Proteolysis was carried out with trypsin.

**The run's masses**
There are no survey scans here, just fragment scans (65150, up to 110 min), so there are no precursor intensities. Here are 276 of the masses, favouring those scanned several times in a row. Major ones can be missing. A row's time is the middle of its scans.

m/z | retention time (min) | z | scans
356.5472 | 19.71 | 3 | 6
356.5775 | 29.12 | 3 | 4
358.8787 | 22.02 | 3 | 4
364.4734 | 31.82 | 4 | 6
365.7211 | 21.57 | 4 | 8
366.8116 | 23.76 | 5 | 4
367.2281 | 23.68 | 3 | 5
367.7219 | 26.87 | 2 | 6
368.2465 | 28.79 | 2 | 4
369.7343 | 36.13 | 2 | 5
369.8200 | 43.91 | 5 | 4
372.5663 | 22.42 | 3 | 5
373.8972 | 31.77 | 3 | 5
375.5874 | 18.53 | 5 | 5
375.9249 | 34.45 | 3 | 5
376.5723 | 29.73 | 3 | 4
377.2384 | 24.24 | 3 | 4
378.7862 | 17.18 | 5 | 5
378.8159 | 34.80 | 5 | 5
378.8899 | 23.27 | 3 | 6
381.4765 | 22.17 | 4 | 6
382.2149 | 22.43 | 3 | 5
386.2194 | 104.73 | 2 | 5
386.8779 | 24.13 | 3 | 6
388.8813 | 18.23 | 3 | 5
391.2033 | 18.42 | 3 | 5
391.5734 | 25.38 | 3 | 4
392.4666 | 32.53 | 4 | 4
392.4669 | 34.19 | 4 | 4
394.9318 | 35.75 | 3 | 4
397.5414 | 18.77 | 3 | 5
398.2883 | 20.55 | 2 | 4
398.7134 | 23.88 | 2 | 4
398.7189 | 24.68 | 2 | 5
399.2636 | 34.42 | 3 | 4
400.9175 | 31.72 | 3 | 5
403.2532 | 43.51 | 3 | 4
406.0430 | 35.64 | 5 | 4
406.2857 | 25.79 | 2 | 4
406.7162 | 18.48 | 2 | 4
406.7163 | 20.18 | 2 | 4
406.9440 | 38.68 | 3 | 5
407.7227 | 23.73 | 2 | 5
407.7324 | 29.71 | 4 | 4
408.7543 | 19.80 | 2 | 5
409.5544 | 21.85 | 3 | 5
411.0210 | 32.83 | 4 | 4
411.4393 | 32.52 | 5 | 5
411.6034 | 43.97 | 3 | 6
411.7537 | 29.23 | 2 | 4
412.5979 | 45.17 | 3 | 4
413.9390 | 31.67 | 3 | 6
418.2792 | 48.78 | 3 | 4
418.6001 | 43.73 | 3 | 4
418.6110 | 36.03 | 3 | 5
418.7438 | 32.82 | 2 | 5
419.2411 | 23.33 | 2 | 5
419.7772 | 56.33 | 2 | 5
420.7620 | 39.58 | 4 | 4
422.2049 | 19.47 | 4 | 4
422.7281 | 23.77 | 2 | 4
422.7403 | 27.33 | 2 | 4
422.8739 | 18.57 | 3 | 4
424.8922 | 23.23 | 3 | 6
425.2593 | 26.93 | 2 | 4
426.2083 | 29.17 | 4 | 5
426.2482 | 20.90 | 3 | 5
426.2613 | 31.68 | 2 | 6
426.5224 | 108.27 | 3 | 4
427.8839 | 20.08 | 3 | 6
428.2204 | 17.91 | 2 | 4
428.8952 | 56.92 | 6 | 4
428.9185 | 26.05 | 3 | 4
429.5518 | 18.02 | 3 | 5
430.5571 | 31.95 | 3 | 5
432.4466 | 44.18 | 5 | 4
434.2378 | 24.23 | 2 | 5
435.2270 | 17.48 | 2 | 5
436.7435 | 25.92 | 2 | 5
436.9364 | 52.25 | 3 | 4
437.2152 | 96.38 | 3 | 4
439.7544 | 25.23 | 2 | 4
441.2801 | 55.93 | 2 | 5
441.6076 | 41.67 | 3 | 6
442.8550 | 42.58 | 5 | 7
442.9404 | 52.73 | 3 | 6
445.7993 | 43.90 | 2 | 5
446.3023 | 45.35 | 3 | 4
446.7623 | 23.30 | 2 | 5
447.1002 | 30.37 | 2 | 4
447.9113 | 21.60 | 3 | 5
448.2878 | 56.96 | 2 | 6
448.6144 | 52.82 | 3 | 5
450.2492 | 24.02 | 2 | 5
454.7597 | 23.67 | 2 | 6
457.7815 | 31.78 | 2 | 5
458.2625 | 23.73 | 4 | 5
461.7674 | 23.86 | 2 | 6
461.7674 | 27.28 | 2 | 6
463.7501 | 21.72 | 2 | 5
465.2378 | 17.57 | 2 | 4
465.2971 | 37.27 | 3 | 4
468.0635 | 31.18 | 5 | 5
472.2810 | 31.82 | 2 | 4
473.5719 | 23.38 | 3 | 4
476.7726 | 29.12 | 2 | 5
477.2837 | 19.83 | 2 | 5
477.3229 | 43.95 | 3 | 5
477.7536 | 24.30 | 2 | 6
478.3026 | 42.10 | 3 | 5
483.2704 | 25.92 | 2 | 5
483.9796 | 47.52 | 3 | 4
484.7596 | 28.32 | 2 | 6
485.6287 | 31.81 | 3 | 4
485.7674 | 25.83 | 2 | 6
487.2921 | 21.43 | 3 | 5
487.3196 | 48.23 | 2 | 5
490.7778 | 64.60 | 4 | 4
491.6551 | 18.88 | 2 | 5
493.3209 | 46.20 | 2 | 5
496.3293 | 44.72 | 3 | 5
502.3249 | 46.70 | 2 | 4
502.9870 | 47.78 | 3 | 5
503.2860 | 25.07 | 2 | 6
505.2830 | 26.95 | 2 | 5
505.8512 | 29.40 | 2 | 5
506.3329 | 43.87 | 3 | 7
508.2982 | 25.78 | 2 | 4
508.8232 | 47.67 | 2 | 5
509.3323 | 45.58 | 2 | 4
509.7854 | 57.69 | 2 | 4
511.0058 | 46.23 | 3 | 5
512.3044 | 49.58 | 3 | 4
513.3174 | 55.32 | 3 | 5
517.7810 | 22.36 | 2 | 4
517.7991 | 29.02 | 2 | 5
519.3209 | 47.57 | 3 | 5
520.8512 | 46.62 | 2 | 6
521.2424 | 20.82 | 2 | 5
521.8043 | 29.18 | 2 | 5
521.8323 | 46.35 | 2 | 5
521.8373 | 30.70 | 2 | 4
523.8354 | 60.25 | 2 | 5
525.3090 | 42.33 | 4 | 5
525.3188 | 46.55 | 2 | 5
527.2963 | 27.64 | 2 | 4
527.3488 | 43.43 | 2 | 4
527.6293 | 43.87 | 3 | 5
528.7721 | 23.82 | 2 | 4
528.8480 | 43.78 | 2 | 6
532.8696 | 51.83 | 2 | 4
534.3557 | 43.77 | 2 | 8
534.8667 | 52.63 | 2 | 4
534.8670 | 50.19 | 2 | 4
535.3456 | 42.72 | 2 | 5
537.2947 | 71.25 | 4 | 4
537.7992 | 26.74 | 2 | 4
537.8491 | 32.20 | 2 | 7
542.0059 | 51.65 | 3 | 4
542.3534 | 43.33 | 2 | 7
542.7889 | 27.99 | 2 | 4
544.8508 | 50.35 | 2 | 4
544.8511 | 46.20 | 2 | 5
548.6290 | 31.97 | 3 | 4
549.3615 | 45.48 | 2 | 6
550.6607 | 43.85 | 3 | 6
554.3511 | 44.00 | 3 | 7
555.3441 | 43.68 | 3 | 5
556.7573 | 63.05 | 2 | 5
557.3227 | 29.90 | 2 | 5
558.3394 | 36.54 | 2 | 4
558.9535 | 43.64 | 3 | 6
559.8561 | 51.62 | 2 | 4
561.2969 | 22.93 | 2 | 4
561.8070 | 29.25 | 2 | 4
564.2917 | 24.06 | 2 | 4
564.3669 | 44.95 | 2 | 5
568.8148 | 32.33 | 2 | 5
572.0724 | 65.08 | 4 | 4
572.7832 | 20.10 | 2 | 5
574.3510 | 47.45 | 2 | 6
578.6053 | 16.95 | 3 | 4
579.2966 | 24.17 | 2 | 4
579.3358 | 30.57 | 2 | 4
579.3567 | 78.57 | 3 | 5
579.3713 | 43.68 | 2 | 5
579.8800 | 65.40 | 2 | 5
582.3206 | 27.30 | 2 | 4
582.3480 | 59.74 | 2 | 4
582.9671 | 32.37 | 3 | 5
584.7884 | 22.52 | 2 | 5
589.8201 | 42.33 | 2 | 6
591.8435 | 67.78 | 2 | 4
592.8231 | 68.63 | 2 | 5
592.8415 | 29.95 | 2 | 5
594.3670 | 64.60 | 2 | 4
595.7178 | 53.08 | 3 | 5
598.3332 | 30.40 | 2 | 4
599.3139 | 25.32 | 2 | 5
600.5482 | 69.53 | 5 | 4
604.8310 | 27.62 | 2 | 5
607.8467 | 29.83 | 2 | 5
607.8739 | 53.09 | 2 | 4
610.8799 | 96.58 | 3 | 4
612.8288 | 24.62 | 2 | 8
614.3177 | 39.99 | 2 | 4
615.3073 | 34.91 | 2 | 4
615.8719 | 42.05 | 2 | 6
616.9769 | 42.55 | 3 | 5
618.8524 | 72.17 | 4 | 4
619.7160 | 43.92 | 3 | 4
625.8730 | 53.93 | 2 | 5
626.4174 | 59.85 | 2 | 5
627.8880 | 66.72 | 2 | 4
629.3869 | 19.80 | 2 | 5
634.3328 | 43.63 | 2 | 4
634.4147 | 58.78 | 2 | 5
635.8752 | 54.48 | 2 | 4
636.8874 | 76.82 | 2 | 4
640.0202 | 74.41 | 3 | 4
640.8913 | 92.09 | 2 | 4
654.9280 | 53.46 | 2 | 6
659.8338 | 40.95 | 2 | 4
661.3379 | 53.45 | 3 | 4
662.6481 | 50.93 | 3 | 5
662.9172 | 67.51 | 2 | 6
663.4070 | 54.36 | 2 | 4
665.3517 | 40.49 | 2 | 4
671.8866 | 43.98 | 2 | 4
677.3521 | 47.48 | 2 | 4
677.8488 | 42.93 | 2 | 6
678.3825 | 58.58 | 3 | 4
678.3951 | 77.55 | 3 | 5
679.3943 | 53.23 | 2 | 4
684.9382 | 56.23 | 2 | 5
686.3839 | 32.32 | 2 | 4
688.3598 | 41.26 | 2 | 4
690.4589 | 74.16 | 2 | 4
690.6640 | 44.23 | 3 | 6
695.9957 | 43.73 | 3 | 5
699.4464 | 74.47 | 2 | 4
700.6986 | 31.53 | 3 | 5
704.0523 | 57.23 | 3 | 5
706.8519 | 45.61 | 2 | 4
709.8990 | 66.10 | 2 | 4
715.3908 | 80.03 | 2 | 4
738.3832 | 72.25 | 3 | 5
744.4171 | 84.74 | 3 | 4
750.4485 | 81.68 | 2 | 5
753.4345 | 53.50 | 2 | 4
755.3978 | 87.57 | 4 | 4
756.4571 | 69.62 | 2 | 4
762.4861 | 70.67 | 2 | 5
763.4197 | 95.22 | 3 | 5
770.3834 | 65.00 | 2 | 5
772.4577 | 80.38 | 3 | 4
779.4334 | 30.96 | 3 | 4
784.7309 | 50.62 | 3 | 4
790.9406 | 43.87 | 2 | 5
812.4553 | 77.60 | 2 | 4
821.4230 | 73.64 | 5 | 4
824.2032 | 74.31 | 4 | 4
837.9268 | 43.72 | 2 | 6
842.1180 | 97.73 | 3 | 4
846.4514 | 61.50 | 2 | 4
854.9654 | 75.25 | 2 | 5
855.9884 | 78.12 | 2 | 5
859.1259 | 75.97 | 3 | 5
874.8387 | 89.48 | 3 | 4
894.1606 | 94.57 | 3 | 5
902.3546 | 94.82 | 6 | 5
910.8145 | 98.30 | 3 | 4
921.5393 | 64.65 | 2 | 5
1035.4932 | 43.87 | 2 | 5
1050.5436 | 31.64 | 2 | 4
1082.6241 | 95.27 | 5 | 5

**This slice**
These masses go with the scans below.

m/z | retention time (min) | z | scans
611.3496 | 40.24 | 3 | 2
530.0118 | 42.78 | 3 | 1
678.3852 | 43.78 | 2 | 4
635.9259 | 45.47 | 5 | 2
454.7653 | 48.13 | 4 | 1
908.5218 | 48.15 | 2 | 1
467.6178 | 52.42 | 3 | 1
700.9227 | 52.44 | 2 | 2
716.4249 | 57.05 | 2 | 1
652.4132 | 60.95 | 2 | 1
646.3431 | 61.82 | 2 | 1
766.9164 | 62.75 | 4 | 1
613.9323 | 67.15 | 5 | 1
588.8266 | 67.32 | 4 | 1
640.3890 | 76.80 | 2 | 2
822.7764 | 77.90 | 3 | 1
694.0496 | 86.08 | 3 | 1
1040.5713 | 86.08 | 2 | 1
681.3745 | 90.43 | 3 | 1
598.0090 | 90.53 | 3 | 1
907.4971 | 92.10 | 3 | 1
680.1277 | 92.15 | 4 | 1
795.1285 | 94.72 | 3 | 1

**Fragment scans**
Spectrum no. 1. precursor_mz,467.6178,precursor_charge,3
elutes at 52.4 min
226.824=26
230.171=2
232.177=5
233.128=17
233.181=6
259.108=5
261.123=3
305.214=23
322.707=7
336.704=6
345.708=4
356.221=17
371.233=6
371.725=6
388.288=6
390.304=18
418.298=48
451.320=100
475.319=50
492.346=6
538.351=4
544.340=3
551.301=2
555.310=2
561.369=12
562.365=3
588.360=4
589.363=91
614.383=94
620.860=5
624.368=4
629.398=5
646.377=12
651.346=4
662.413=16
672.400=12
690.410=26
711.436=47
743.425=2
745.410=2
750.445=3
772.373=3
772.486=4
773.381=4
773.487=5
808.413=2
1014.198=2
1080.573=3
Peaks accounted for: {"451.320": "y1 +K(tmtpro)", "614.383": "y2 +Y", "711.436": "y3 +P", "356.221": "y3++", "418.298": "b1 +(tmtpro)-I", "475.319": "b2 +G", "589.363": "b3 +N", "690.410": "b4 +T", "672.400": "b4-H2O", "390.304": "a1", "561.369": "a3", "662.413": "a4", "233.128": "PY-CO internal", "261.123": "PY internal", "305.214": "whole tag"}
Candidate sequences:
* (tmtpro)-IGNTPYK(tmtpro) [confident]

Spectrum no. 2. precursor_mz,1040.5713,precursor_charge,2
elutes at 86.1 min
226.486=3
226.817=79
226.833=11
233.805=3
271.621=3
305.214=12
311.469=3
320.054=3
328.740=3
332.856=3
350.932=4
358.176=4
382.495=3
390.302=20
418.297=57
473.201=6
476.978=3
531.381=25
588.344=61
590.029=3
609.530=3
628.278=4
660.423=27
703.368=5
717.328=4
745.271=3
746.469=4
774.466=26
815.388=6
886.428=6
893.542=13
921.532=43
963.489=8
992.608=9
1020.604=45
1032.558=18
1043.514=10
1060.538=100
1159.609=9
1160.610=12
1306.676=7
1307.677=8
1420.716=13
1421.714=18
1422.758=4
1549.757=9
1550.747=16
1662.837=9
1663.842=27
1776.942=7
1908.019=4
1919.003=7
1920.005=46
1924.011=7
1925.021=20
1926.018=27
Peaks accounted for: {"588.344": "y6", "703.368": "y7 +D", "963.489": "y9 +PY", "1060.538": "y10 +P", "1159.609": "y11 +V", "1306.676": "y12 +F", "1420.716": "y13 +N", "1549.757": "y14 +E", "1662.837": "y15 +L", "418.297": "b1 +(tmtpro)-I", "531.381": "b2 +L", "660.423": "b3 +E", "774.466": "b4 +N", "921.532": "b5 +F", "1020.604": "b6 +V", "1043.514": "y10-NH3", "390.302": "a1", "746.469": "a4", "893.542": "a5", "992.608": "a6", "358.176": "PPY internal", "473.201": "PPYD internal", "305.214": "whole tag", "1160.610": "y11 M+1", "1307.677": "y12 M+1", "1421.714": "y13 M+1", "1550.747": "y14 M+1"}
Candidate sequences:
* (tmtpro)-ILENFVPPYDATAVAR [confident]

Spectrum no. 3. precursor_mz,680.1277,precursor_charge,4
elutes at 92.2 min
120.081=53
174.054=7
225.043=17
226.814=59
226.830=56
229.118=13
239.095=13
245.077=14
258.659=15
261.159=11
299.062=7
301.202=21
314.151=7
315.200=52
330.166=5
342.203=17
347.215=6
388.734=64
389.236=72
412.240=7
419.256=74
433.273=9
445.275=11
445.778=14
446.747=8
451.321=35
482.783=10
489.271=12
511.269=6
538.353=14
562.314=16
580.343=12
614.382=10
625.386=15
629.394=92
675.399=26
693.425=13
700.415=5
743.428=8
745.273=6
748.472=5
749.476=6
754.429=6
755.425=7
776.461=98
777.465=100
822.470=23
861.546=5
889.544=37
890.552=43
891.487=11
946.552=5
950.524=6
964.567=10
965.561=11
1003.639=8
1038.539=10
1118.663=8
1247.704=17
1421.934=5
Peaks accounted for: {"451.321": "y1 +K(tmtpro)", "538.353": "y2 +S", "625.386": "y3 +S", "754.429": "y4 +E", "964.567": "y6 +PL", "482.783": "y6++", "755.425": "y11++", "562.314": "b3 +(tmtpro)-AEG", "675.399": "b4 +L", "822.470": "b5 +F", "1038.539": "b7 +SE", "946.552": "y6-H2O", "891.487": "b6-H2O", "120.081": "immonium F"}
Candidate sequences:
* (tmtpro)-AEGLFSELGLTPSFPLESSK(tmtpro) [confident]

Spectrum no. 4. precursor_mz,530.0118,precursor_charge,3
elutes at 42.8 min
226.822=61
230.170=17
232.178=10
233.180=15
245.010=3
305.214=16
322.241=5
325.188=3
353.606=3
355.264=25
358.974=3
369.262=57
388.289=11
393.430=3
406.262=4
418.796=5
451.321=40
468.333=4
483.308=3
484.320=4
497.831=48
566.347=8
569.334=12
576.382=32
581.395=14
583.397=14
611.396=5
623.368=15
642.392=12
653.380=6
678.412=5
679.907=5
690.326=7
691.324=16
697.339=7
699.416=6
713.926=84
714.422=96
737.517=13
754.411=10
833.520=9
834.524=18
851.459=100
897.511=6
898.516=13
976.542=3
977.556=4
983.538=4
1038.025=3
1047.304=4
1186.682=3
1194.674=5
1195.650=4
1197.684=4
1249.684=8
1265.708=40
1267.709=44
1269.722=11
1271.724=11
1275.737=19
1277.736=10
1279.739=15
Peaks accounted for: no ion series assigned
Candidate sequences: no reliable match

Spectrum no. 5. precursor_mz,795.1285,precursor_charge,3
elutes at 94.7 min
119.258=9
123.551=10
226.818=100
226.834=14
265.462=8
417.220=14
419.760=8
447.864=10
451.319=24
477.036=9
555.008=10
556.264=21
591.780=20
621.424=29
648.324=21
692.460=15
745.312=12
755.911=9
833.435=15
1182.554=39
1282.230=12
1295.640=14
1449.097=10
Peaks accounted for: {"451.319": "y1 +K(tmtpro)", "621.424": "y3 +GL", "692.460": "y4 +A", "833.435": "b5", "1182.554": "b8 +YDA", "1295.640": "b9 +I"}
Candidate sequences:
* (tmtpro)-LDNGEYDAIILAVAGLK(tmtpro) [fairly confident]

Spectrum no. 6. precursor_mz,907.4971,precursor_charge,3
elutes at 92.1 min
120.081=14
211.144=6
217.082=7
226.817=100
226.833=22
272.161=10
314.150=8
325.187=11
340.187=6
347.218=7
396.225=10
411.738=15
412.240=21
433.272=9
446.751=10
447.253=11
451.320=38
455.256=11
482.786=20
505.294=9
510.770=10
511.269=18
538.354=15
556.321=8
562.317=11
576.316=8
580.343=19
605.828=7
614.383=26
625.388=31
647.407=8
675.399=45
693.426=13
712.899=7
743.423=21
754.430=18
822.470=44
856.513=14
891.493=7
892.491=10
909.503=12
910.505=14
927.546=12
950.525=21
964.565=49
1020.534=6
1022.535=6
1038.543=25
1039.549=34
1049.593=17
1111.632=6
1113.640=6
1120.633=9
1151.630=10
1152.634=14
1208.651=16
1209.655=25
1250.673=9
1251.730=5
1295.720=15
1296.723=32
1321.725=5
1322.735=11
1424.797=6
Peaks accounted for: {"451.320": "y1 +K(tmtpro)", "538.354": "y2 +S", "625.388": "y3 +S", "754.430": "y4 +E", "964.565": "y6 +PL", "482.786": "y6++", "1111.632": "y7 +F", "556.321": "y7++", "1295.720": "y9 +PS", "505.294": "b2 +(tmtpro)-AE", "562.317": "b3 +G", "675.399": "b4 +L", "822.470": "b5 +F", "909.503": "b6 +S", "1038.543": "b7 +E", "1151.630": "b8 +L", "1208.651": "b9 +G", "1321.725": "b10 +L", "891.493": "b6-H2O", "1020.534": "b7-H2O", "647.407": "a4", "272.161": "GLT internal", "340.187": "PLE internal", "120.081": "immonium F", "892.491": "b6-H2O M+1", "910.505": "b6 M+1", "1039.549": "b7 M+1", "1152.634": "b8 M+1", "1209.655": "b9 M+1", "1296.723": "y9 M+1", "1322.735": "b10 M+1"}
Candidate sequences:
* (tmtpro)-AEGLFSELGLTPSFPLESSK(tmtpro) selected as M+3 [fairly confident]

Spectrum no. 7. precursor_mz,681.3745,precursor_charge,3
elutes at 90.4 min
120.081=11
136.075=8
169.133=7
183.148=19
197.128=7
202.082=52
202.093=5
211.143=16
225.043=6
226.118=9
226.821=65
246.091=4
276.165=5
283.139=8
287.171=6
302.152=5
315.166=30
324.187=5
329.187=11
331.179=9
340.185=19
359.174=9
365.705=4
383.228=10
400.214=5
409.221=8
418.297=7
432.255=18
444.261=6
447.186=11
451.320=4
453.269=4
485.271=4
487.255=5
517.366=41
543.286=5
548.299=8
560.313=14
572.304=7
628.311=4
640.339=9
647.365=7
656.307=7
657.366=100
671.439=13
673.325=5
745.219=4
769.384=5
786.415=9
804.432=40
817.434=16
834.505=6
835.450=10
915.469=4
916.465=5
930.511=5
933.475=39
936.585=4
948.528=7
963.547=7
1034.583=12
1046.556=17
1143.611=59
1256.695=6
Peaks accounted for: {"276.165": "y2 +TR", "432.255": "y4 +GV", "560.313": "y5 +Q", "657.366": "y6 +P", "329.187": "y6++", "804.432": "y7 +F", "933.475": "y8 +E", "1046.556": "y9 +L", "1143.611": "y10 +P", "572.304": "y10++", "1256.695": "y11 +L", "202.082": "b2 +SN", "315.166": "b3 +L", "485.271": "b5 +IG", "673.325": "b7 +MG", "786.415": "b8 +I", "543.286": "y5-NH3", "640.339": "y6-NH3", "915.469": "y8-H2O", "656.307": "b7-NH3", "769.384": "b8-NH3", "287.171": "a3", "183.148": "LP-CO internal", "211.143": "LP internal", "226.118": "PQ internal", "246.091": "GMG internal", "283.139": "PQG internal", "302.152": "IGM internal", "340.185": "PLE internal", "359.174": "IGMG internal", "453.269": "LPLE internal", "487.255": "PLEF internal", "120.081": "immonium F"}
Candidate sequences:
* SNLIGMGILPLEFPQGVTR [confident]

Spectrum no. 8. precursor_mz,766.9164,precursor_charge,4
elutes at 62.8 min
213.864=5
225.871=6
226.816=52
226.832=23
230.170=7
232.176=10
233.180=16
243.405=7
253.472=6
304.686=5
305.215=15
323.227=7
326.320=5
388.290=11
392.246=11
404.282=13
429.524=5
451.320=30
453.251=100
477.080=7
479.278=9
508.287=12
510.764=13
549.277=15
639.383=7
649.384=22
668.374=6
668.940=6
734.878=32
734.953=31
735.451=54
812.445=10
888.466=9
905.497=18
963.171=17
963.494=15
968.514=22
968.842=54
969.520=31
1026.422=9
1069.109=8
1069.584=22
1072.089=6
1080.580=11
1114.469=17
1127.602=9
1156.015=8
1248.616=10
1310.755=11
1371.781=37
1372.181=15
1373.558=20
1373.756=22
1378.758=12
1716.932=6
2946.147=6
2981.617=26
Peaks accounted for: {"549.277": "y4", "905.497": "y7 +SIR", "453.251": "y7++", "510.764": "y8++ +D", "392.246": "b1 +(tmtpro)-S", "479.278": "b2 +S", "649.384": "b4 +LG", "812.445": "b5 +Y", "1080.580": "b15++", "888.466": "y7-NH3", "305.215": "whole tag"}
Candidate sequences:
* (tmtpro)-SSLGYNGGSLQK(tmtpro)PFDSIRPNYR [fairly confident]

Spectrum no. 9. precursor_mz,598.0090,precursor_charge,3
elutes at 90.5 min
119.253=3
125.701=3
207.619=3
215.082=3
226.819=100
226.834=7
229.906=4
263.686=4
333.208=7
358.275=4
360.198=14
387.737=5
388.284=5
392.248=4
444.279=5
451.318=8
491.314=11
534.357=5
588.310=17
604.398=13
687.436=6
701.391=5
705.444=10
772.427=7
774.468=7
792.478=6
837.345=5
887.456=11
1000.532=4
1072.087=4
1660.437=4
Peaks accounted for: {"360.198": "y3 +GQR", "588.310": "y5 +LN(deam)", "701.391": "y6 +I", "772.427": "y7 +A", "887.456": "y8 +D", "1000.532": "y9 +L", "392.248": "b1 +(tmtpro)-S", "491.314": "b2 +V", "604.398": "b3 +L", "705.444": "b4 +T", "792.478": "b5 +S", "687.436": "b4-H2O", "774.468": "b5-H2O"}
Candidate sequences:
* (tmtpro)-SVLTSLDAILN(deam)GQR [confident]

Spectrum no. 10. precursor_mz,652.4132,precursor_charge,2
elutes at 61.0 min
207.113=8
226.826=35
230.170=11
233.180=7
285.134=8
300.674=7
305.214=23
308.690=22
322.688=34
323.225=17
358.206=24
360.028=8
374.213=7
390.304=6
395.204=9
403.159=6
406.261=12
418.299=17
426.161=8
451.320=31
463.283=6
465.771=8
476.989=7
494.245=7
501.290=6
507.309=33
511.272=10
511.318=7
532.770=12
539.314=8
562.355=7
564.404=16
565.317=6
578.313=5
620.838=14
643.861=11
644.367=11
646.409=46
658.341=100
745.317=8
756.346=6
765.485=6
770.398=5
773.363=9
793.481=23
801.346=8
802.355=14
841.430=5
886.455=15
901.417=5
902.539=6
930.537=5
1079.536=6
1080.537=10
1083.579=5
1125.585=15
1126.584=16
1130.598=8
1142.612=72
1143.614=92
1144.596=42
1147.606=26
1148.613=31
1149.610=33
Peaks accounted for: no ion series assigned
Candidate sequences: no peptide assigned
Seems to contain ions of: (tmtpro)-LLDFHAQR/2 at m/z 652.38, with y3 374.213, y4 511.272, b3 646.409, y5 658.341, b4 793.481, y7 886.455, b5 930.537

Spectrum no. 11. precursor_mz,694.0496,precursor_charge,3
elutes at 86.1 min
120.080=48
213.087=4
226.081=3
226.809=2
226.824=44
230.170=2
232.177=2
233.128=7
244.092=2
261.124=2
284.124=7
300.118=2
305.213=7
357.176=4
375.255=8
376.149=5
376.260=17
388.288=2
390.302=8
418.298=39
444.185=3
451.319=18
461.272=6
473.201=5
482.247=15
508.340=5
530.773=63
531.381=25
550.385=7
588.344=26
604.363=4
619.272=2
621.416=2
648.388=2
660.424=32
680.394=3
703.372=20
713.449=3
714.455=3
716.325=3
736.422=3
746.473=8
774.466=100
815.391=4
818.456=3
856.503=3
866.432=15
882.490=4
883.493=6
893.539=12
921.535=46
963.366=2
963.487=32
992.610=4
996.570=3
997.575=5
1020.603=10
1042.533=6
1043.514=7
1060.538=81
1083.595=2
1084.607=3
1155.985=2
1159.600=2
Same neutral mass as scan 2, in a different charge state and at about the same time. The peaks in common include scan 2's b4, b5, b6, y6, y7, y9, y10 and y11.
Peaks accounted for: {"588.344": "y6", "703.372": "y7 +D", "866.432": "y8 +Y", "963.487": "y9 +P", "482.247": "y9++", "1060.538": "y10 +P", "530.773": "y10++", "1159.600": "y11 +V", "418.298": "b1 +(tmtpro)-I", "531.381": "b2 +L", "660.424": "b3 +E", "774.466": "b4 +N", "921.535": "b5 +F", "1020.603": "b6 +V", "1042.533": "y10-H2O", "1043.514": "y10-NH3", "390.302": "a1", "746.473": "a4", "893.539": "a5", "992.610": "a6", "226.081": "EN-H2O internal", "233.128": "PY-CO internal", "244.092": "EN internal", "261.124": "PY internal", "357.176": "LEN internal", "376.149": "PYD internal", "473.201": "PPYD internal", "619.272": "PYDATA internal", "120.080": "immonium F", "305.213": "whole tag"}
Candidate sequences:
* (tmtpro)-ILENFVPPYDATAVAR [confident]
Probable second peptide in the scan: (tmtpro)-TIESFLSPDAYVK(tmtpro)/3 at m/z 693.39, with y1 451.319, y2 550.385, b3 648.388, y3 713.449, b5 882.490, y6 996.570, y7 1083.595

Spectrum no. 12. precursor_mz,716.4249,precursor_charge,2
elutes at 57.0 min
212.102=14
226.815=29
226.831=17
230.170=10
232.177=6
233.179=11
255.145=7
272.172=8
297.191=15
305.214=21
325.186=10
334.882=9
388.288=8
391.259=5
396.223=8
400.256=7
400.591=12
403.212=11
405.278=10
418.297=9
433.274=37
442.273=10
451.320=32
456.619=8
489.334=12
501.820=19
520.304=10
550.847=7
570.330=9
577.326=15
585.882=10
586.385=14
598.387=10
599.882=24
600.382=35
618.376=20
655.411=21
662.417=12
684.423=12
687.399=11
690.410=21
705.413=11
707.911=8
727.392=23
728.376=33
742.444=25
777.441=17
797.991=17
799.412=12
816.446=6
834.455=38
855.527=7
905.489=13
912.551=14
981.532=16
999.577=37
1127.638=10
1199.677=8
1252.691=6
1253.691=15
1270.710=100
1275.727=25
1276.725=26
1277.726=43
Peaks accounted for: {"451.320": "y1 +K(tmtpro)", "598.387": "y2 +F", "655.411": "y3 +G", "742.444": "y4 +S", "855.527": "y5 +L", "912.551": "y6 +G", "999.577": "y7 +S", "433.274": "b1 +(tmtpro)-Q", "520.304": "b2 +S", "577.326": "b3 +G", "690.410": "b4 +L", "777.441": "b5 +S", "834.455": "b6 +G", "981.532": "b7 +F", "816.446": "b6-H2O", "405.278": "a1", "662.417": "a4", "707.911": "parent-NH3++", "305.214": "whole tag"}
Candidate sequences:
* (tmtpro)-QSGLSGFK(tmtpro) [confident]

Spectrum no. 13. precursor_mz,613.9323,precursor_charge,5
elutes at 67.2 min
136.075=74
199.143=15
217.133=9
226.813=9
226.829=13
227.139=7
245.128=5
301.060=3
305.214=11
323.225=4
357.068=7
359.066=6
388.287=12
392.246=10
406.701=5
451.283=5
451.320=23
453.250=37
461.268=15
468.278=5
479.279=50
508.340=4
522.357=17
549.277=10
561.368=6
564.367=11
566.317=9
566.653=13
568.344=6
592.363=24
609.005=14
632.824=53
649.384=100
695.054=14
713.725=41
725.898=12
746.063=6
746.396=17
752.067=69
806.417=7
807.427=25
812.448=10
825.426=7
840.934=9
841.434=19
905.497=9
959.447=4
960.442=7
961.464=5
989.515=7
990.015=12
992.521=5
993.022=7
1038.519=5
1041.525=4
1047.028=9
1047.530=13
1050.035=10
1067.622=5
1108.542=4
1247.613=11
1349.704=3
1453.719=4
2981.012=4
Against scan 8, this peptide measures about 0.99 Da heavier. The peaks in common include scan 8's b1, b2, b4, b5, y4, y7 and y7++.
Peaks accounted for: {"549.277": "y4", "905.497": "y7 +SIR", "453.250": "y7++", "632.824": "y10++ +PFD", "566.317": "y11+++ +K(tmtpro)", "609.005": "y12+++ +Q", "713.725": "y16+++", "752.067": "y17+++ +N(deam)", "806.417": "y18+++ +Y", "825.426": "y19+++ +G", "392.246": "b1 +(tmtpro)-S", "479.279": "b2 +S", "592.363": "b3 +L", "649.384": "b4 +G", "812.448": "b5 +Y", "1041.525": "b8 +N(deam)GG", "1247.613": "y10-NH3", "461.268": "b2-H2O", "451.283": "a2", "564.367": "a3", "217.133": "PF-CO internal", "245.128": "PF internal", "561.368": "QK(tmtpro) internal", "136.075": "immonium Y", "305.214": "whole tag", "566.653": "y11+++ M+1"}
Candidate sequences:
* (tmtpro)-SSLGYN(deam)GGSLQK(tmtpro)PFDSIRPNYR [fairly confident]

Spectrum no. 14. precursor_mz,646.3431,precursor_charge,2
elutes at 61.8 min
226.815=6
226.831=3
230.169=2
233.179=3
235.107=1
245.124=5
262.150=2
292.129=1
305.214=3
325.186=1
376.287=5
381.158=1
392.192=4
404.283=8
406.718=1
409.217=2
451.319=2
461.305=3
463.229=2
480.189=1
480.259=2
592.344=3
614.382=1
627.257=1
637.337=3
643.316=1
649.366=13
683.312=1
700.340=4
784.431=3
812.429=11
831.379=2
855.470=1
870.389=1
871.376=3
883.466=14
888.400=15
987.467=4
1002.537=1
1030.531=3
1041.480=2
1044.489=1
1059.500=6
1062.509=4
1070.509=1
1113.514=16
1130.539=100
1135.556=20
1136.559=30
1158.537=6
Peaks accounted for: {"262.150": "y2 +SR", "409.217": "y3 +F", "480.259": "y4 +A", "643.316": "y5 +Y", "700.340": "y6 +G", "831.379": "y7 +M", "888.400": "y8 +G", "404.283": "b1 +(tmtpro)-V", "461.305": "b2 +G", "592.344": "b3 +M", "649.366": "b4 +G", "812.429": "b5 +Y", "883.466": "b6 +A", "1030.531": "b7 +F", "245.124": "y2-NH3", "392.192": "y3-NH3", "463.229": "y4-NH3", "683.312": "y6-NH3", "870.389": "y8-H2O", "871.376": "y8-NH3", "376.287": "a1", "784.431": "a5", "855.470": "a6", "1002.537": "a7", "637.337": "parent-H2O++", "292.129": "GYA internal", "305.214": "whole tag"}
Candidate sequences:
* (tmtpro)-VGMGYAFSR [confident]

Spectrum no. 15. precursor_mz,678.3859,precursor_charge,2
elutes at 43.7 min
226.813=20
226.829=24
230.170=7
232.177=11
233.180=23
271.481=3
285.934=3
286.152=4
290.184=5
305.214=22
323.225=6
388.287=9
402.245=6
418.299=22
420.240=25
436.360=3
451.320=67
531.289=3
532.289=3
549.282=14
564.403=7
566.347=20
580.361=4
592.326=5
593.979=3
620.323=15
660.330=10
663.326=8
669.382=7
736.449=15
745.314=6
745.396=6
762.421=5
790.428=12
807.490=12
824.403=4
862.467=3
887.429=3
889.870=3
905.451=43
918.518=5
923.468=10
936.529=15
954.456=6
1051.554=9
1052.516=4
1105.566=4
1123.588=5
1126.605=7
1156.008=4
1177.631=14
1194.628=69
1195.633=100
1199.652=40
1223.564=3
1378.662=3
Peaks accounted for: {"451.320": "y1 +K(tmtpro)", "566.347": "y2 +D", "736.449": "y4 +GI", "807.490": "y5 +A", "936.529": "y6 +Q(deam)", "420.240": "b1 +(tmtpro)-D", "549.282": "b2 +Q(deam)", "620.323": "b3 +A", "790.428": "b5 +GI", "905.451": "b6 +D", "918.518": "y6-H2O", "592.326": "a3", "669.382": "parent-H2O++", "305.214": "whole tag"}
Candidate sequences:
* (tmtpro)-DQ(deam)AGIDK(tmtpro) [confident]

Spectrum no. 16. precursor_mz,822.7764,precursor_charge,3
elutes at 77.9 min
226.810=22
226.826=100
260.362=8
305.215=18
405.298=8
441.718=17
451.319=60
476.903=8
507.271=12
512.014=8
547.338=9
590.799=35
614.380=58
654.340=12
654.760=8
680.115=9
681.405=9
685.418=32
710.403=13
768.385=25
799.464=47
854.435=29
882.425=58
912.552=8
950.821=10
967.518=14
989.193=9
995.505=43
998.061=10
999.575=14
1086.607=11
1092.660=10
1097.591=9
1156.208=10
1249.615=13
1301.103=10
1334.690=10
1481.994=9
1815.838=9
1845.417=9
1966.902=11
Peaks accounted for: {"451.319": "y1 +K(tmtpro)", "614.380": "y2 +Y", "685.418": "y3 +A", "799.464": "y4 +N", "912.552": "y5 +I", "999.575": "y6 +S", "1086.607": "y7 +S", "507.271": "b2 +(tmtpro)-S(fo)S", "654.340": "b3 +F", "768.385": "b4 +N", "882.425": "b5 +N", "995.505": "b6 +I", "1249.615": "b9-H2O", "854.435": "a5", "967.518": "a6", "305.215": "whole tag"}
Candidate sequences:
* (tmtpro)-S(fo)SFNNINASISSINAYK(tmtpro) [tentative]
* (tmtpro)-SS(fo)FNNINASISSINAYK(tmtpro) [tentative]
Too few site-determining ions to place the modification firmly.

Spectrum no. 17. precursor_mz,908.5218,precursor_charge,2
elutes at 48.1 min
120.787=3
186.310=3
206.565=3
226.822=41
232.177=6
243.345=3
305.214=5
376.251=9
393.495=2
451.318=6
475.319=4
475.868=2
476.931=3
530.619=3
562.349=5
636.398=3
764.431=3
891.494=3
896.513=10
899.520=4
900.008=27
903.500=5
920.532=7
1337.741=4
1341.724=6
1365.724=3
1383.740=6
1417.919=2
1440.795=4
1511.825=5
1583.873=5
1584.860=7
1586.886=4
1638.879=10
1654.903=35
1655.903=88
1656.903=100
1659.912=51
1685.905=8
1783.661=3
Peaks accounted for: {"451.318": "y1 +K(tmtpro)", "636.398": "y3 +NA", "896.513": "y5 +PY", "1341.724": "y9", "1440.795": "y10 +V", "376.251": "b1 +(tmtpro)-A", "475.319": "b2 +V", "562.349": "b3 +S", "764.431": "b5 +MA", "920.532": "b6 +R", "1365.724": "b10", "903.500": "b6-NH3", "899.520": "parent-H2O++", "900.008": "parent-NH3++", "305.214": "whole tag"}
Candidate sequences:
* (tmtpro)-AVSMARPYNAK(tmtpro) [confident]

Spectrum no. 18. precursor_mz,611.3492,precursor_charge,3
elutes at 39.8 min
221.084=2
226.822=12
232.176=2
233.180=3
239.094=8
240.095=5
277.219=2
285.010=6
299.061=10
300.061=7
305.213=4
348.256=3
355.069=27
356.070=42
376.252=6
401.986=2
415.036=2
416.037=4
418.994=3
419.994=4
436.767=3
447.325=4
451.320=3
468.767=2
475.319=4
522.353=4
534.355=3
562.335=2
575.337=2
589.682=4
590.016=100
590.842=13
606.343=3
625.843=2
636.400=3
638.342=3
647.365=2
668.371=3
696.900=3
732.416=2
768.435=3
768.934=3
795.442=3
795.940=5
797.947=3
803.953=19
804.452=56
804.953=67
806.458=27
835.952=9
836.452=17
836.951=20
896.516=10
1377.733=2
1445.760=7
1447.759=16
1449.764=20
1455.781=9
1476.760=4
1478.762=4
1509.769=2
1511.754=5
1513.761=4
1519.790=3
Compared with scan 17, the neutral mass is about 16.00 Da heavier. The peaks in common include scan 17's b1, b2, y1, y3 and y5.
Peaks accounted for: {"451.320": "y1 +K(tmtpro)", "522.353": "y2 +A", "636.400": "y3 +N", "896.516": "y5 +PY", "562.335": "y7++ +AR", "376.252": "b1 +(tmtpro)-A", "475.319": "b2 +V", "468.767": "b6++", "348.256": "a1", "447.325": "a2", "534.355": "a3", "590.016": "parent-CH4SO+++", "305.213": "whole tag"}
Candidate sequences:
* (tmtpro)-AVSM(ox)ARPYNAK(tmtpro) [fairly confident]

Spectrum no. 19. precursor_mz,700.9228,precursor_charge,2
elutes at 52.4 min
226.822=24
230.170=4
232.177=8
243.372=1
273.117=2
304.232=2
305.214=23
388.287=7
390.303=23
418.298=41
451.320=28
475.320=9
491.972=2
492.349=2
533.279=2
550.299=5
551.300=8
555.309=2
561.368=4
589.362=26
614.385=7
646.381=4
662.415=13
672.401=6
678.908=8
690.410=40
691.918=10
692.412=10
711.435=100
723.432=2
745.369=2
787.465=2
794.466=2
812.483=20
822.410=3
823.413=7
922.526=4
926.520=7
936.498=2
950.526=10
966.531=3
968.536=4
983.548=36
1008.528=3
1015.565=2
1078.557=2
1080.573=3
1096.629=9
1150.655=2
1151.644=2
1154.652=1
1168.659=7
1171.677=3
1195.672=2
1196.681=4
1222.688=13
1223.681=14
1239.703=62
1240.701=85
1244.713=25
The same neutral mass as scan 1, in a different charge state and at about the same time. Shared peaks include that scan's b1, b2, b3, b4, y1, y2 and y3.
Peaks accounted for: {"451.320": "y1 +K(tmtpro)", "614.385": "y2 +Y", "711.435": "y3 +P", "812.483": "y4 +T", "926.520": "y5 +N", "983.548": "y6 +G", "418.298": "b1 +(tmtpro)-I", "475.320": "b2 +G", "589.362": "b3 +N", "690.410": "b4 +T", "787.465": "b5 +P", "950.526": "b6 +Y", "794.466": "y4-H2O", "672.401": "b4-H2O", "390.303": "a1", "561.368": "a3", "662.415": "a4", "922.526": "a6", "691.918": "parent-H2O++", "692.412": "parent-NH3++", "273.117": "GNT internal", "305.214": "whole tag"}
Candidate sequences:
* (tmtpro)-IGNTPYK(tmtpro) [confident]

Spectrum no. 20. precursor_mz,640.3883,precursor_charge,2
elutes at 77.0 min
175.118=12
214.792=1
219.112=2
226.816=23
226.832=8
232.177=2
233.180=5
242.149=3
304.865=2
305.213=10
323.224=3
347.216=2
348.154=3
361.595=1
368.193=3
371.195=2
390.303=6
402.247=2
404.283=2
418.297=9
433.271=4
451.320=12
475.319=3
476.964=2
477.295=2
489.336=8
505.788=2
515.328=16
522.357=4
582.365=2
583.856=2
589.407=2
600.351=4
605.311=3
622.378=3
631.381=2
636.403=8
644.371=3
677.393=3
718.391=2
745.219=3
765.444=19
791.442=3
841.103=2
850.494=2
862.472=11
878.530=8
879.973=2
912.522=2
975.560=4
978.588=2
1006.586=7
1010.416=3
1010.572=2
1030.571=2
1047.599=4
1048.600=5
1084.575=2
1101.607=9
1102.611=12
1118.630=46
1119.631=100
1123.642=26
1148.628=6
Peaks accounted for: {"175.118": "y1 +R", "402.247": "y3 +QV", "515.328": "y4 +L", "644.371": "y5 +E", "791.442": "y6 +F", "862.472": "y7 +A", "418.297": "b1 +(tmtpro)-L", "489.336": "b2 +A", "636.403": "b3 +F", "765.444": "b4 +E", "878.530": "b5 +L", "1006.586": "b6 +Q", "390.303": "a1", "978.588": "a6", "631.381": "parent-H2O++", "348.154": "AFE internal", "305.213": "whole tag"}
Candidate sequences:
* (tmtpro)-LAFELQVR [confident]

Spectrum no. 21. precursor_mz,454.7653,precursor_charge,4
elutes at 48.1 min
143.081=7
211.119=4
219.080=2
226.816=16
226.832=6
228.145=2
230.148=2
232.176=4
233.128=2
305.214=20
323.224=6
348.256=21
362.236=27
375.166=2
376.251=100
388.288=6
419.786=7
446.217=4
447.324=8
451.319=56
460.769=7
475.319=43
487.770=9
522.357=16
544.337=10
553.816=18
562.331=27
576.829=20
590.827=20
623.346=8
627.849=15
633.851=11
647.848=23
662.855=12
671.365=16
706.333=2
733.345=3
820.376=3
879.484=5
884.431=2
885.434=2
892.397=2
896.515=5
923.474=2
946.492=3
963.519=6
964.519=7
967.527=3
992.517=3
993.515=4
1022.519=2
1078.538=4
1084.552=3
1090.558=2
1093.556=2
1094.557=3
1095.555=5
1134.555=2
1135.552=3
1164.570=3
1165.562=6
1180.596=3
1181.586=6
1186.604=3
The same neutral mass as scan 17, at another charge and at about the same time. Shared peaks include scan 17's b1, b2, y1 and y5.
Peaks accounted for: {"451.319": "y1 +K(tmtpro)", "522.357": "y2 +A", "896.515": "y5 +PYN", "562.331": "y7++ +AR", "627.849": "y8++ +M", "671.365": "y9++ +S", "376.251": "b1 +(tmtpro)-A", "475.319": "b2 +V", "460.769": "b6++", "590.827": "b8++ +PY", "647.848": "b9++ +N", "879.484": "y5-NH3", "553.816": "y7-NH3++", "662.855": "y9-NH3++", "544.337": "b3-H2O", "348.256": "a1", "447.324": "a2", "219.080": "SM internal", "228.145": "AR internal", "375.166": "PYN internal", "446.217": "SMAR internal", "305.214": "whole tag"}
Candidate sequences:
* (tmtpro)-AVSMARPYNAK(tmtpro) [confident]

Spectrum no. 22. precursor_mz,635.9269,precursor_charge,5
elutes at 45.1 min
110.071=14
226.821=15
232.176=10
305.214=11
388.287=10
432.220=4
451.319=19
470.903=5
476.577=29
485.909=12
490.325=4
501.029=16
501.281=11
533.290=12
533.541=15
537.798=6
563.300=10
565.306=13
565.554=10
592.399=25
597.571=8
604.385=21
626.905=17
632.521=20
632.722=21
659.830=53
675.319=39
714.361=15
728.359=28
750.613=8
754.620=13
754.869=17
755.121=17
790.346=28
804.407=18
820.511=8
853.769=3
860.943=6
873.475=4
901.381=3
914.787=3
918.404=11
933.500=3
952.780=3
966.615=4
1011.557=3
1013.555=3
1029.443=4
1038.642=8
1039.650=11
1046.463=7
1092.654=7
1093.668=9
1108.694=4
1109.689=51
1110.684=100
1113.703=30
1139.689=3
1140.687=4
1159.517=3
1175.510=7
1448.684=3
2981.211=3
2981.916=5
Peaks accounted for: {"432.220": "y3 +QER", "675.319": "y5 +GW", "790.346": "y6 +N(deam)", "918.404": "y7 +Q", "1046.463": "y8 +Q", "1175.510": "y9 +E", "804.407": "y10++ +K(tmtpro)", "860.943": "y11++ +L", "914.787": "y19+++", "563.300": "b2 +(tmtpro)-EE", "659.830": "b8++", "728.359": "b9++ +H", "485.909": "b9+++", "901.381": "y7-NH3", "1029.443": "y8-NH3", "632.521": "parent-NH3^5", "110.071": "immonium H", "305.214": "whole tag", "632.722": "parent-NH3^5 M+1"}
Candidate sequences:
* (tmtpro)-EELERENNHLK(tmtpro)EQQN(deam)GWQER [confident]

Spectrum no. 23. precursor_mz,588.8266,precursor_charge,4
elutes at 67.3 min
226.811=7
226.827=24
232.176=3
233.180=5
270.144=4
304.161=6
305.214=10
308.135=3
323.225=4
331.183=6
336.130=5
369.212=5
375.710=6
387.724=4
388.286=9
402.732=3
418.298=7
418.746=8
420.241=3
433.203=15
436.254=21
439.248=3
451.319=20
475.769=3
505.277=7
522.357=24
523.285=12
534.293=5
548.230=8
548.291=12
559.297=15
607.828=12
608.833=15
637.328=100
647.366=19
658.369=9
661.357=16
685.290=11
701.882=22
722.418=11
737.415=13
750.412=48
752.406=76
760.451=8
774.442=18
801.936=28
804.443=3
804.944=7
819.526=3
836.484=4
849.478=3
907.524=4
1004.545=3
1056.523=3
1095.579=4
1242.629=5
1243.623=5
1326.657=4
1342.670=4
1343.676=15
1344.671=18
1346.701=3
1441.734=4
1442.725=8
Peaks accounted for: {"304.161": "y2 +ER", "433.203": "y3 +E", "548.230": "y4 +D", "685.290": "y5 +H", "559.297": "y6++ +K(tmtpro)", "608.833": "y7++ +V", "658.369": "y8++ +V", "439.248": "y8+++", "701.882": "y9++ +S", "752.406": "y10++ +T", "801.936": "y11++ +V", "436.254": "b1 +(tmtpro)-M", "523.285": "b2 +S", "637.328": "b3 +N", "750.412": "b4 +L", "849.478": "b5 +V", "505.277": "b2-H2O", "722.418": "a4", "305.214": "whole tag"}
Candidate sequences:
* (tmtpro)-MSNLVTSVVK(tmtpro)HDEER [confident]

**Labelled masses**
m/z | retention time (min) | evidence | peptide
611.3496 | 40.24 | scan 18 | (tmtpro)-AVSM(ox)ARPYNAK(tmtpro)
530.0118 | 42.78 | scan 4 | unassigned
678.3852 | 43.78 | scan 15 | (tmtpro)-DQ(deam)AGIDK(tmtpro)
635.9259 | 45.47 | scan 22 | (tmtpro)-EELERENNHLK(tmtpro)EQQN(deam)GWQER
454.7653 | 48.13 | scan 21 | (tmtpro)-AVSMARPYNAK(tmtpro)
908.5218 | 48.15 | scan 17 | (tmtpro)-AVSMARPYNAK(tmtpro)
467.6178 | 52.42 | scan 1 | (tmtpro)-IGNTPYK(tmtpro)
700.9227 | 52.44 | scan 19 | (tmtpro)-IGNTPYK(tmtpro)
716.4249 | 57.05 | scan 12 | (tmtpro)-QSGLSGFK(tmtpro)
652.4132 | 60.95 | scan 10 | unassigned
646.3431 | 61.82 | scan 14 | (tmtpro)-VGMGYAFSR
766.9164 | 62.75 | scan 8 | (tmtpro)-SSLGYNGGSLQK(tmtpro)PFDSIRPNYR
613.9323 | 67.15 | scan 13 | (tmtpro)-SSLGYN(deam)GGSLQK(tmtpro)PFDSIRPNYR
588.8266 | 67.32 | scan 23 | (tmtpro)-MSNLVTSVVK(tmtpro)HDEER
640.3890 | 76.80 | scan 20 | (tmtpro)-LAFELQVR
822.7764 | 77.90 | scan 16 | (tmtpro)-S(fo)SFNNINASISSINAYK(tmtpro) (site uncertain)
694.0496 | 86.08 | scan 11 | (tmtpro)-ILENFVPPYDATAVAR
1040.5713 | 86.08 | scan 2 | (tmtpro)-ILENFVPPYDATAVAR
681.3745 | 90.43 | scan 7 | SNLIGMGILPLEFPQGVTR
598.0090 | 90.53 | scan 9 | (tmtpro)-SVLTSLDAILN(deam)GQR
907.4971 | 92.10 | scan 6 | (tmtpro)-AEGLFSELGLTPSFPLESSK(tmtpro) selected as M+3
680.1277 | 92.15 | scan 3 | (tmtpro)-AEGLFSELGLTPSFPLESSK(tmtpro)
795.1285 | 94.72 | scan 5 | (tmtpro)-LDNGEYDAIILAVAGLK(tmtpro)